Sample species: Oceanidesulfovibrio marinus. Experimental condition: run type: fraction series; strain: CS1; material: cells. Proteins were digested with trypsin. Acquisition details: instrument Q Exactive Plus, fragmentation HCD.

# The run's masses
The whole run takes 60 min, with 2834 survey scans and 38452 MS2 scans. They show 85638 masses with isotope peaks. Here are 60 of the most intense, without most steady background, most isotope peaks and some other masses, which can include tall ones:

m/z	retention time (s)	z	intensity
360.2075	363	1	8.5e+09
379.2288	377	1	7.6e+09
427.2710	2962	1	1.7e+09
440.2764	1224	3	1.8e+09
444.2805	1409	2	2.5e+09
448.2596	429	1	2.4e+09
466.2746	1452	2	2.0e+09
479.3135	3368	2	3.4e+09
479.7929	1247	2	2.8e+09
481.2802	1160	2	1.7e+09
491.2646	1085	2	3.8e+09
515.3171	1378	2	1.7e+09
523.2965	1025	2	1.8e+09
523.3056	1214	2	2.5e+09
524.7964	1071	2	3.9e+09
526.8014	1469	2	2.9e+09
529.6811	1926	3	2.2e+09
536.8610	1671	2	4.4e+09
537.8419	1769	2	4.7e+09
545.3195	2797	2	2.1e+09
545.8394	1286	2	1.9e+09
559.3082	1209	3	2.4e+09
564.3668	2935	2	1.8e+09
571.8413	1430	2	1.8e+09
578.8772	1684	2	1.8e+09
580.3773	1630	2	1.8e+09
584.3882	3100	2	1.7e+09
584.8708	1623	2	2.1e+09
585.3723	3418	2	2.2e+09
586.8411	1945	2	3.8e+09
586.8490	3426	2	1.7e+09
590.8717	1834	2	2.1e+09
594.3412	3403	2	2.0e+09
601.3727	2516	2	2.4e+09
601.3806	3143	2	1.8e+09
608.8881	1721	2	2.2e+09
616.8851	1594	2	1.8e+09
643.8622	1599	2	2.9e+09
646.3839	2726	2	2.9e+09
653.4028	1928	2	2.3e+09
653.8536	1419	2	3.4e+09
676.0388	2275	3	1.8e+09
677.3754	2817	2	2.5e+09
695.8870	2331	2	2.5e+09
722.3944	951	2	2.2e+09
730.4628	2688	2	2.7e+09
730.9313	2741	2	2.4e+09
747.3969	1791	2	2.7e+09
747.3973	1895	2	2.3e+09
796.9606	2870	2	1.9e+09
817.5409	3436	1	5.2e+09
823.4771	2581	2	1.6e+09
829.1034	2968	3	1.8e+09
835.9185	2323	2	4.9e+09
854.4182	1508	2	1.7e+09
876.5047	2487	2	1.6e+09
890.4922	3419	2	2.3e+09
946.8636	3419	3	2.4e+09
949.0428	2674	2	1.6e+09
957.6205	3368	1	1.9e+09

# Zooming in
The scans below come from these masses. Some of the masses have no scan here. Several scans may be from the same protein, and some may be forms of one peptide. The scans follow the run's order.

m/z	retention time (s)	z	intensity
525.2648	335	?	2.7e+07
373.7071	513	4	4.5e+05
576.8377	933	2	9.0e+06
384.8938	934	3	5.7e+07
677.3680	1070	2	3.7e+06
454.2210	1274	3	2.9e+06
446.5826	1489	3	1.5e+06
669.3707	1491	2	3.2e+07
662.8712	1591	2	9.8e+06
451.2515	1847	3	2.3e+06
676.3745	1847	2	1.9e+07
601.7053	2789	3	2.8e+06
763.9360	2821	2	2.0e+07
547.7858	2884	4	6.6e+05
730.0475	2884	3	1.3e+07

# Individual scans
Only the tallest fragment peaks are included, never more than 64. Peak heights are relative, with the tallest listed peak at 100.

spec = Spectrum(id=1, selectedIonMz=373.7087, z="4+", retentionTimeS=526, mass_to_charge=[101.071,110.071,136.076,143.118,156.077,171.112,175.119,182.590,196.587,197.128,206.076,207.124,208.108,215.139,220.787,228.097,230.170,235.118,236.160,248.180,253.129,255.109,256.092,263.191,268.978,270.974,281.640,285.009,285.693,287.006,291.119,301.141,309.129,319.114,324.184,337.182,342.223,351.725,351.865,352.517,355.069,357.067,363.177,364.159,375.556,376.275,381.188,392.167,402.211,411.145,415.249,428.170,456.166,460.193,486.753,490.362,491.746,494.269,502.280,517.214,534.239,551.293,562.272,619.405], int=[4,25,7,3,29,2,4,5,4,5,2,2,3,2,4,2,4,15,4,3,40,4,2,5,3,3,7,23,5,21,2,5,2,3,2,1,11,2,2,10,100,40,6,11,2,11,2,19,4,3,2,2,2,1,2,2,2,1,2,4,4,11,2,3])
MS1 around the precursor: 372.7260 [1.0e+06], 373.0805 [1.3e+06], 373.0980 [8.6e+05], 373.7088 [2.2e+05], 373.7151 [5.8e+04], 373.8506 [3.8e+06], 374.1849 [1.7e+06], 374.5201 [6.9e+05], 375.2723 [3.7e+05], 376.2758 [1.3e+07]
Peak assignments: nothing assigned
Peptide call: no peptide assigned

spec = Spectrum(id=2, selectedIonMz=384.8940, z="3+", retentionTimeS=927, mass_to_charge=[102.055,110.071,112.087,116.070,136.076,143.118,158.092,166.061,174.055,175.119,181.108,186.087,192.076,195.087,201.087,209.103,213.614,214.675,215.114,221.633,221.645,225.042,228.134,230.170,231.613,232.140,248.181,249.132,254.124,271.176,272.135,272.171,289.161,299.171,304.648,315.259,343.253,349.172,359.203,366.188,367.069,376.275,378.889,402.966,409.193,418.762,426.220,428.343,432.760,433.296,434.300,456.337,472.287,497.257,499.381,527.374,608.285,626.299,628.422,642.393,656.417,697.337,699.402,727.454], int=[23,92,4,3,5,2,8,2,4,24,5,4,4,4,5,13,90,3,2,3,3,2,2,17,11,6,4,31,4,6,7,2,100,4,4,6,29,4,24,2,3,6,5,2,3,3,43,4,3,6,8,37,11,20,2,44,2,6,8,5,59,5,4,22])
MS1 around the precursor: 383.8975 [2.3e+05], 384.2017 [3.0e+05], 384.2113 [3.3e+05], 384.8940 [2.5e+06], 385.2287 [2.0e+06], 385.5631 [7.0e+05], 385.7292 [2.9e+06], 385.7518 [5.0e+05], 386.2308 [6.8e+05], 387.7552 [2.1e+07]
Peak assignments:
| m/z | ion |
|---|---|
| 175.119 | y1 +R |
| 232.140 | y2 +G |
| 289.161 | y3 +G |
| 426.220 | y4 +H |
| 213.614 | y4(2+) |
| 497.257 | y5 +A |
| 249.132 | y5(2+) |
| 626.299 | y6 +E |
| 697.337 | y7 +A |
| 349.172 | y7(2+) |
| 343.253 | b1 +[+229.1629]-L |
| 456.337 | b2 +I |
| 527.374 | b3 +A |
| 656.417 | b4 +E |
| 727.454 | b5 +A |
| 432.760 | b6(2+) +H |
| 158.092 | y1-NH3 |
| 215.114 | y2-NH3 |
| 272.135 | y3-NH3 |
| 409.193 | y4-NH3 |
| 608.285 | y6-H2O |
| 304.648 | y6-H2O(2+) |
| 315.259 | a1 |
| 428.343 | a2 |
| 499.381 | a3 |
| 628.422 | a4 |
| 378.889 | parent-H2O(3+) |
| 181.108 | int AH-CO |
| 195.087 | int HG |
| 201.087 | int AE |
| 209.103 | int AH |
| 102.055 | immonium E |
| 110.071 | immonium H |
| 112.087 | immonium R-NH3 |
| 230.170 | cleaved tag |
Peptide call: [+229.1629]-LIAEAHGGR
Confidence: confident, 99%
Protein: PAS domain-containing sensor histidine kinase (E8L03_10635, A0ABX6NH37)

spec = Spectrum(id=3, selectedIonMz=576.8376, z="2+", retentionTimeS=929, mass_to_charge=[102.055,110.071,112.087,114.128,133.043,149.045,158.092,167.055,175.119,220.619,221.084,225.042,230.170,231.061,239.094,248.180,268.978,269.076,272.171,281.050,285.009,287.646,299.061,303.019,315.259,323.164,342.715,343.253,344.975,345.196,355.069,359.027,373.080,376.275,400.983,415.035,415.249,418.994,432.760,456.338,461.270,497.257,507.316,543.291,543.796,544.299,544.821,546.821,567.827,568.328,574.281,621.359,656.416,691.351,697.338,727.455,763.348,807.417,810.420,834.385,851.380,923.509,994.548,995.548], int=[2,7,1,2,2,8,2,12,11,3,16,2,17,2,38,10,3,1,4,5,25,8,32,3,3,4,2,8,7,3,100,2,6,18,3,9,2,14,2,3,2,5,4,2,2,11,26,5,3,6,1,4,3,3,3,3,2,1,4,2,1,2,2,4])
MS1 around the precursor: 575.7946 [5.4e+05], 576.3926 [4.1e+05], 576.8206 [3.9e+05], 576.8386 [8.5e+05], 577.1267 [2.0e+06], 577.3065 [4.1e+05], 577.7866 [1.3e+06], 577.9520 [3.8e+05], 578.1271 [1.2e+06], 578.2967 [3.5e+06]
The same neutral mass as scan 2, in a different charge state and at about the same time. Recurring here: that scan's b1, b2, b4, b5, b6(2+), y1, y5 and y7.
Peak assignments:
| m/z | ion |
|---|---|
| 175.119 | y1 +R |
| 497.257 | y5 |
| 697.338 | y7 +AE |
| 810.420 | y8 +I |
| 343.253 | b1 +[+229.1629]-L |
| 456.338 | b2 +I |
| 656.416 | b4 +AE |
| 727.455 | b5 +A |
| 432.760 | b6(2+) +H |
| 461.270 | b7(2+) +G |
| 158.092 | y1-NH3 |
| 315.259 | a1 |
| 567.827 | parent-H2O(2+) |
| 568.328 | parent-NH3(2+) |
| 102.055 | immonium E |
| 110.071 | immonium H |
| 112.087 | immonium R-NH3 |
| 230.170 | cleaved tag |
Peptide call: [+229.1629]-LIAEAHGGR
Confidence: probable, 90%
Protein: PAS domain-containing sensor histidine kinase (E8L03_10635, A0ABX6NH37)

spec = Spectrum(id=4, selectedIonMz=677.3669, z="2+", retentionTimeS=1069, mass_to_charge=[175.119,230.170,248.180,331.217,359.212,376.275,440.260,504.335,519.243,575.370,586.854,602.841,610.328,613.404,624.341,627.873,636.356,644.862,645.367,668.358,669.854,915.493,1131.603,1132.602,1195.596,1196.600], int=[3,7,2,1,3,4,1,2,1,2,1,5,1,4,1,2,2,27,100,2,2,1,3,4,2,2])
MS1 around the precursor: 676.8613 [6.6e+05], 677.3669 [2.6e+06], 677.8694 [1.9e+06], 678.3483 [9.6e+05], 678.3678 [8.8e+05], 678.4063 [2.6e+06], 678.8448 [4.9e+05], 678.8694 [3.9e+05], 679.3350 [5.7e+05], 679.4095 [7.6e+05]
Peak assignments:
| m/z | ion |
|---|---|
| 376.275 | y1 +K[+229.1629] |
| 504.335 | y2 +Q |
| 575.370 | y3 +A |
| 359.212 | b1 +[+229.1629]-E |
| 519.243 | b2 +C[+57.0215] |
| 331.217 | a1 |
| 645.367 | parent-CH4SO(2+) |
| 668.358 | parent-H2O(2+) |
| 230.170 | cleaved tag |
Peptide call: [+229.1629]-EC[+57.0215]M[+15.9949]LAQK[+229.1629]
Confidence: probable, 90%
Protein: asparagine synthase (glutamine-hydrolyzing) (DQK91_14100, A0A6P1ZE60)

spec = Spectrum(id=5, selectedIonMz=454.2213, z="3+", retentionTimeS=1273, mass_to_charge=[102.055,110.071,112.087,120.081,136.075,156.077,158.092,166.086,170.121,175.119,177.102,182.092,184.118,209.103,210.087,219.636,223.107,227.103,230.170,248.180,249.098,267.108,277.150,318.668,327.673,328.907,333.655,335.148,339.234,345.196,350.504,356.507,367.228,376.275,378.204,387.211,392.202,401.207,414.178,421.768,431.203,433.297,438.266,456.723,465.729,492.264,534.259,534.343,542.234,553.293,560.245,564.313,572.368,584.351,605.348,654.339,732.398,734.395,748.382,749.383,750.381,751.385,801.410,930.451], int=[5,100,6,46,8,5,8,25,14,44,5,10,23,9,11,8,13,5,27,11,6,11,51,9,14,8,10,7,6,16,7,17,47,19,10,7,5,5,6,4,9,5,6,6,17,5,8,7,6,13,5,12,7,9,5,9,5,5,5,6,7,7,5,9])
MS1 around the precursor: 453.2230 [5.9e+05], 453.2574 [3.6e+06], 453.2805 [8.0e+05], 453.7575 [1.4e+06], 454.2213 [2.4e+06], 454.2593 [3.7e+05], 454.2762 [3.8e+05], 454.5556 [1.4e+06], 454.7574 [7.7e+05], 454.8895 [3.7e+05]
Peak assignments:
| m/z | ion |
|---|---|
| 166.086 | y1 +F |
| 223.107 | y2 +G |
| 431.203 | y4 +HA |
| 560.245 | y5 +E |
| 367.228 | b1 +[+229.1629]-H |
| 184.118 | b1(2+) |
| 438.266 | b2 +A |
| 219.636 | b2(2+) |
| 553.293 | b3 +D |
| 277.150 | b3(2+) |
| 654.339 | b4 +T |
| 327.673 | b4(2+) |
| 801.410 | b5 +F |
| 401.207 | b5(2+) |
| 930.451 | b6 +E |
| 465.729 | b6(2+) |
| 534.259 | b7(2+) +H |
| 542.234 | y5-H2O |
| 318.668 | b4-H2O(2+) |
| 392.202 | b5-H2O(2+) |
| 456.723 | b6-H2O(2+) |
| 339.234 | a1 |
| 209.103 | int HA |
| 249.098 | int EH-H2O |
| 267.108 | int EH |
| 414.178 | int FEH |
| 102.055 | immonium E |
| 110.071 | immonium H |
| 120.081 | immonium F |
| 230.170 | cleaved tag |
Peptide call: [+229.1629]-HADTFEHAGF
Confidence: confident, 99%
Protein: Hydroxylamine oxidase (DQK91_11525, A0A6P1ZEX4)

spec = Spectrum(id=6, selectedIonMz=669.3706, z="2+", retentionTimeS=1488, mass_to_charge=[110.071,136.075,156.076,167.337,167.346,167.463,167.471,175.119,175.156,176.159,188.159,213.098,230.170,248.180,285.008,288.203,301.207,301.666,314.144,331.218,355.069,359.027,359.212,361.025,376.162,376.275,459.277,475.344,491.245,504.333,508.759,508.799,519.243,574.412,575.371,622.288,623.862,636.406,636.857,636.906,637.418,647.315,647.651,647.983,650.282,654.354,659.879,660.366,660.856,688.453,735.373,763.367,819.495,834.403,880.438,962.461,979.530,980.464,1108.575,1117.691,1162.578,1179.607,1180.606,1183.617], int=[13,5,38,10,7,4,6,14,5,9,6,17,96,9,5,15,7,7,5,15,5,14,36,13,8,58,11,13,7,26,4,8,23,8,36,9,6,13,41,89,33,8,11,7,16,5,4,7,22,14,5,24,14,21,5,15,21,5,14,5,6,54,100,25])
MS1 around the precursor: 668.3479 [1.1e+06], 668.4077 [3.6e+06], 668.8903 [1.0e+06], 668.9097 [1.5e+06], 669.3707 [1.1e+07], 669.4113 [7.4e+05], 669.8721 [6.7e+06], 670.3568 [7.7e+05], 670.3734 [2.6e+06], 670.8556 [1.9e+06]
Against scan 4, the neutral mass is about 15.99 Da lighter. Recurring here: scan 4's b1, b2, y1, y2 and y3.
Peak assignments:
| m/z | ion |
|---|---|
| 376.275 | y1 +K[+229.1629] |
| 504.333 | y2 +Q |
| 575.371 | y3 +A |
| 688.453 | y4 +L |
| 819.495 | y5 +M |
| 979.530 | y6 +C[+57.0215] |
| 359.212 | b1 +[+229.1629]-E |
| 519.243 | b2 +C[+57.0215] |
| 650.282 | b3 +M |
| 763.367 | b4 +L |
| 834.403 | b5 +A |
| 962.461 | b6 +Q |
| 331.218 | a1 |
| 491.245 | a2 |
| 622.288 | a3 |
| 735.373 | a4 |
| 660.366 | parent-H2O(2+) |
| 660.856 | parent-NH3(2+) |
| 230.170 | cleaved tag |
Peptide call: [+229.1629]-EC[+57.0215]MLAQK[+229.1629]
Confidence: confident, 99%
Protein: asparagine synthase (glutamine-hydrolyzing) (DQK91_14100, A0A6P1ZE60)

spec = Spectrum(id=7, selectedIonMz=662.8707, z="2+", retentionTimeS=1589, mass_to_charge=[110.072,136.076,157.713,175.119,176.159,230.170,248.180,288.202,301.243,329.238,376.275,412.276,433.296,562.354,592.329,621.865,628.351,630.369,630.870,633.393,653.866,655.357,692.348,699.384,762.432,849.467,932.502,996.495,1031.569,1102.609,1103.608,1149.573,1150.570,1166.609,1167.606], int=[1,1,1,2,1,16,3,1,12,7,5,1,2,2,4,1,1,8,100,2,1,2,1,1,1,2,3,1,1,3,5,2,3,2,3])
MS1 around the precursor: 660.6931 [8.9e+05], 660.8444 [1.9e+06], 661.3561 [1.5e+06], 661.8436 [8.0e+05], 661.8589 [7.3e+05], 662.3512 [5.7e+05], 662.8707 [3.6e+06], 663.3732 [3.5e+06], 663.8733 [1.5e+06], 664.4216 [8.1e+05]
Peak assignments:
| m/z | ion |
|---|---|
| 376.275 | y1 +K[+229.1629] |
| 562.354 | y2 +W |
| 633.393 | y3 +A |
| 762.432 | y4 +E |
| 849.467 | y5 +S |
| 996.495 | y6 +M[+15.9949] |
| 329.238 | b1 +[+229.1629]-V |
| 692.348 | b4 +M[+15.9949]SE |
| 932.502 | y6-CH4SO |
| 412.276 | b2-CH4SO |
| 628.351 | b4-CH4SO |
| 699.384 | b5-CH4SO |
| 301.243 | a1 |
| 630.870 | parent-CH4SO(2+) |
| 653.866 | parent-H2O(2+) |
| 230.170 | cleaved tag |
Peptide call: [+229.1629]-VM[+15.9949]SEAWK[+229.1629]
Confidence: confident, 99%
Protein: Hydroxylamine oxidase (DQK91_11525, A0A6P1ZEX4)

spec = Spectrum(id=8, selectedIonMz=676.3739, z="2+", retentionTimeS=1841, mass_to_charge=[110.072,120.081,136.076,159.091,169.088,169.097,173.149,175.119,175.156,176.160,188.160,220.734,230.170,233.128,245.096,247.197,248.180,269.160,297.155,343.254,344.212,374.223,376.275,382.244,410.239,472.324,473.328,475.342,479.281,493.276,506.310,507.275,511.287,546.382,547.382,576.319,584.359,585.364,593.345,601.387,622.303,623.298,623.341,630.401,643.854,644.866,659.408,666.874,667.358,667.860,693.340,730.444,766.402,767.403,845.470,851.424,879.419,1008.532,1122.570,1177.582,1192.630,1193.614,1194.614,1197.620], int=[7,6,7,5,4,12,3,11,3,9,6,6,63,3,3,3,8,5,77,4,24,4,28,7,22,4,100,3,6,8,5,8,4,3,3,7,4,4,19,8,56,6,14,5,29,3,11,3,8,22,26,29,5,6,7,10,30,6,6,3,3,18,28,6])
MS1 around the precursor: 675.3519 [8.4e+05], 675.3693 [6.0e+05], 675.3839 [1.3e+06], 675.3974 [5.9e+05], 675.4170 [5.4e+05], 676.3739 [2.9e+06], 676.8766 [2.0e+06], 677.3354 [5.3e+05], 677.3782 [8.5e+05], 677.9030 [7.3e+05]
Peak assignments:
| m/z | ion |
|---|---|
| 376.275 | y1 +K[+229.1629] |
| 473.328 | y2 +P |
| 659.408 | y3 +W |
| 730.444 | y4 +A |
| 845.470 | y5 +D |
| 1008.532 | y6 +Y |
| 344.212 | b1 +[+229.1629]-N |
| 507.275 | b2 +Y |
| 622.303 | b3 +D |
| 693.340 | b4 +A |
| 879.419 | b5 +W |
| 479.281 | a2 |
| 851.424 | a5 |
| 667.860 | parent-NH3(2+) |
| 136.076 | immonium Y |
| 159.091 | immonium W |
| 230.170 | cleaved tag |
Peptide call: [+229.1629]-NYDAWPK[+229.1629]
Confidence: confident, 99%
Protein: asparagine synthase (glutamine-hydrolyzing) (DQK91_14100, A0A6P1ZE60)

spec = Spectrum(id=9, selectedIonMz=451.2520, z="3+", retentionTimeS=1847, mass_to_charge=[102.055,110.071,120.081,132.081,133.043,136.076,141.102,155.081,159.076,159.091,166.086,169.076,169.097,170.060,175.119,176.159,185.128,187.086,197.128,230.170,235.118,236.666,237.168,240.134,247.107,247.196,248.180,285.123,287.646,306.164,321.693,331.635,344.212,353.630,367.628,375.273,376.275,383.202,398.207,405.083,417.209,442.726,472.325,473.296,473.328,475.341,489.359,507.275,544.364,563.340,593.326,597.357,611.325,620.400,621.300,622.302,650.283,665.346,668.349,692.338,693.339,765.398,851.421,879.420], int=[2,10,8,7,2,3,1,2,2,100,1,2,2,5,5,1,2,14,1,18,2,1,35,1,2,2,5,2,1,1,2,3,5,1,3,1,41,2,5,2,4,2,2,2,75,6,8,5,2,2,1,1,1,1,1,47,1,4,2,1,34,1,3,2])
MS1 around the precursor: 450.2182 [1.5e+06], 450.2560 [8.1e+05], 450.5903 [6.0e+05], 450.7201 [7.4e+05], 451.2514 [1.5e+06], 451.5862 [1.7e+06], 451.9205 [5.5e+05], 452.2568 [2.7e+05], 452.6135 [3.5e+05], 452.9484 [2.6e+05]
Same neutral mass as scan 8, at another charge and at about the same time. The peaks in common include scan 8's b1, b2, b3, b4, b5, y1 and y2.
Peak assignments:
| m/z | ion |
|---|---|
| 376.275 | y1 +K[+229.1629] |
| 473.328 | y2 +P |
| 237.168 | y2(2+) |
| 344.212 | b1 +[+229.1629]-N |
| 507.275 | b2 +Y |
| 622.302 | b3 +D |
| 693.339 | b4 +A |
| 879.420 | b5 +W |
| 321.693 | y3-NH3(2+) |
| 665.346 | a4 |
| 851.421 | a5 |
| 136.076 | immonium Y |
| 159.091 | immonium W |
| 230.170 | cleaved tag |
Peptide call: [+229.1629]-NYDAWPK[+229.1629]
Confidence: confident, 99%
Protein: asparagine synthase (glutamine-hydrolyzing) (DQK91_14100, A0A6P1ZE60)

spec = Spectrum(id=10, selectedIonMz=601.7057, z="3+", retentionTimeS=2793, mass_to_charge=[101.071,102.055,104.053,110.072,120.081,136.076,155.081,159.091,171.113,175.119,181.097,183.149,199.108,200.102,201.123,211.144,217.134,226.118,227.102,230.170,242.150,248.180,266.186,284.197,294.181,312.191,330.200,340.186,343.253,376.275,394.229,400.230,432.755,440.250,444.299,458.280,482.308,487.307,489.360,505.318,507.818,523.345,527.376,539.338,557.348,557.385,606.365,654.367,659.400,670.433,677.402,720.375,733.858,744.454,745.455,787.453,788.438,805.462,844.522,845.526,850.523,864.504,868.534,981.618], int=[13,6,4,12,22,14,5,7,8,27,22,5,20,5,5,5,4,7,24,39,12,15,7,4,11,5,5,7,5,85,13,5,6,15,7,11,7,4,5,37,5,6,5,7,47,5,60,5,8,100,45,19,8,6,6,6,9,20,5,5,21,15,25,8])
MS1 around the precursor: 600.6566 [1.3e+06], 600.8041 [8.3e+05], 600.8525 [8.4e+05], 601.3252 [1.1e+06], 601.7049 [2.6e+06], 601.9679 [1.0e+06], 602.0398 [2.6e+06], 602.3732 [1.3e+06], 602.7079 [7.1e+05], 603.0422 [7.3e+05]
Peak assignments: nothing assigned
Peptide call: no peptide assigned

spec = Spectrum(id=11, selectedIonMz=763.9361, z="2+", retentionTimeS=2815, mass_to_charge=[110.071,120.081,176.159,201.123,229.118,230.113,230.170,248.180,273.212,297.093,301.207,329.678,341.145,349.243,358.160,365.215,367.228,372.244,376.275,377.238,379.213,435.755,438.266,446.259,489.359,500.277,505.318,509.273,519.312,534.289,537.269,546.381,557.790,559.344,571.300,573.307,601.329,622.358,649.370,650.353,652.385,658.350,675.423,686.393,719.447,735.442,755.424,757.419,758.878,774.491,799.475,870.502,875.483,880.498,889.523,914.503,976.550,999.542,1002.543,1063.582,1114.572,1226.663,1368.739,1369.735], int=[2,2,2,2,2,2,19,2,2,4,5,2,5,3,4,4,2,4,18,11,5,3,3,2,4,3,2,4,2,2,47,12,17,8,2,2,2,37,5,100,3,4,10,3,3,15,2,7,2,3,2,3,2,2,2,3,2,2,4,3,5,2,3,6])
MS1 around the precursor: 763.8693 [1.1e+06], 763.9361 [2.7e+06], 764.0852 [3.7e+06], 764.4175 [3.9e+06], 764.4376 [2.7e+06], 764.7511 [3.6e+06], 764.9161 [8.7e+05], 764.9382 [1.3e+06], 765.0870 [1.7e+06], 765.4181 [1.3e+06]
Peak assignments:
| m/z | ion |
|---|---|
| 376.275 | y1 +K[+229.1629] |
| 505.318 | y2 +E |
| 652.385 | y3 +F |
| 880.498 | y5 +DI |
| 1226.663 | y8 +AFQ |
| 301.207 | b1 +[+229.1629]-A |
| 372.244 | b2 +A |
| 519.312 | b3 +F |
| 875.483 | b6 +QDI |
| 273.212 | a1 |
| 755.424 | parent-NH3(2+) |
| 120.081 | immonium F |
| 230.170 | cleaved tag |
Peptide call: [+229.1629]-AAFQDIFEK[+229.1629]
Confidence: probable, 90%
Protein: asparagine synthase (glutamine-hydrolyzing) (DQK91_14100, A0A6P1ZE60)

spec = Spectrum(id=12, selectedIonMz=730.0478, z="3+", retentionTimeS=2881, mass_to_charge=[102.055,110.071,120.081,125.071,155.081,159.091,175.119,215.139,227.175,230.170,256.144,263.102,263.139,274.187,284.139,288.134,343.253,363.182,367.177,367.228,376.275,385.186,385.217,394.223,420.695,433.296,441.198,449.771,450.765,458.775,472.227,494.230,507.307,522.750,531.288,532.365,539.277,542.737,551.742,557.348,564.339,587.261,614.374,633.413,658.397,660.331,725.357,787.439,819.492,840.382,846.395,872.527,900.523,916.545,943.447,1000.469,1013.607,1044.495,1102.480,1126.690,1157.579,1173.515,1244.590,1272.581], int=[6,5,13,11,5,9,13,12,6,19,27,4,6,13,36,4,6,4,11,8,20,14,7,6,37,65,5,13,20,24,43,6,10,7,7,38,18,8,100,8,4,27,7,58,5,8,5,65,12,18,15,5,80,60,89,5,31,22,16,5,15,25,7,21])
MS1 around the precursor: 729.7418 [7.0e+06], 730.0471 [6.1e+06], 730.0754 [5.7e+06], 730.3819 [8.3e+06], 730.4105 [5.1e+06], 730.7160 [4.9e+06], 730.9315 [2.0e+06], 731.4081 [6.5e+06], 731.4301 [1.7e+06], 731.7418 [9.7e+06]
Peak assignments:
| m/z | ion |
|---|---|
| 376.275 | y1 +K[+229.1629] |
| 433.296 | y2 +G |
| 532.365 | y3 +V |
| 633.413 | y4 +T |
| 819.492 | y5 +W |
| 916.545 | y6 +P |
| 458.775 | y6(2+) |
| 367.228 | b1 +[+229.1629]-H |
| 539.277 | b3 +GD |
| 725.357 | b4 +W |
| 363.182 | b4(2+) |
| 840.382 | b5 +D |
| 420.695 | b5(2+) |
| 494.230 | b6(2+) +F |
| 1102.480 | b7 +D |
| 551.742 | b7(2+) |
| 1173.515 | b8 +A |
| 587.261 | b8(2+) |
| 1272.581 | b9 +V |
| 449.771 | y6-H2O(2+) |
| 542.737 | b7-H2O(2+) |
| 1244.590 | a9 |
| 256.144 | int PW-CO |
| 263.102 | int DF |
| 284.139 | int PW |
| 288.134 | int WT |
| 367.177 | int PWT-H2O |
| 385.186 | int PWT |
| 110.071 | immonium H |
| 120.081 | immonium F |
| 159.091 | immonium W |
| 230.170 | cleaved tag |
Peptide call: [+229.1629]-HGDWDFDAVPWTVGK[+229.1629]
Confidence: confident, 99%
Protein: Hydroxylamine oxidase (DQK91_11525, A0A6P1ZEX4)

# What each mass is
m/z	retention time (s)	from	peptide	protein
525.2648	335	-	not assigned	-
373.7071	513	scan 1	not assigned	-
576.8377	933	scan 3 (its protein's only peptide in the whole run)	[+229.1629]-LIAEAHGGR	PAS domain-containing sensor histidine kinase (A0ABX6NH37) (rests on one peptide)
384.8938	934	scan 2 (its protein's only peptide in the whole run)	[+229.1629]-LIAEAHGGR	PAS domain-containing sensor histidine kinase (A0ABX6NH37) (rests on one peptide)
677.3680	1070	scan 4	[+229.1629]-EC[+57.0215]M[+15.9949]LAQK[+229.1629]	asparagine synthase (glutamine-hydrolyzing) (A0A6P1ZE60)
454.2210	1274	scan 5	[+229.1629]-HADTFEHAGF	Hydroxylamine oxidase (A0A6P1ZEX4)
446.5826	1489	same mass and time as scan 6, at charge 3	[+229.1629]-EC[+57.0215]MLAQK[+229.1629]	asparagine synthase (glutamine-hydrolyzing) (A0A6P1ZE60)
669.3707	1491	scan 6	[+229.1629]-EC[+57.0215]MLAQK[+229.1629]	asparagine synthase (glutamine-hydrolyzing) (A0A6P1ZE60)
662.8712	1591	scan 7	[+229.1629]-VM[+15.9949]SEAWK[+229.1629]	Hydroxylamine oxidase (A0A6P1ZEX4)
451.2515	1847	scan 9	[+229.1629]-NYDAWPK[+229.1629]	asparagine synthase (glutamine-hydrolyzing) (A0A6P1ZE60)
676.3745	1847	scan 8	[+229.1629]-NYDAWPK[+229.1629]	asparagine synthase (glutamine-hydrolyzing) (A0A6P1ZE60)
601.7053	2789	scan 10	not assigned	-
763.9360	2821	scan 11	[+229.1629]-AAFQDIFEK[+229.1629]	asparagine synthase (glutamine-hydrolyzing) (A0A6P1ZE60)
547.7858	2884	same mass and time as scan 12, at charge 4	[+229.1629]-HGDWDFDAVPWTVGK[+229.1629]	Hydroxylamine oxidase (A0A6P1ZEX4)
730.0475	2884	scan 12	[+229.1629]-HGDWDFDAVPWTVGK[+229.1629]	Hydroxylamine oxidase (A0A6P1ZEX4)

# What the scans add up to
- Scans 4, 6, 8, 9 and 11: 3 peptides of asparagine synthase (glutamine-hydrolyzing) (DQK91_14100, A0A6P1ZE60). These scans cover residues 291-297, 478-486 and 531-537 of its 595 residues.
- Scans 5, 7 and 12: 3 peptides of Hydroxylamine oxidase (DQK91_11525, A0A6P1ZEX4). These scans cover residues 110-119, 288-302 and 429-435 of its 516 residues.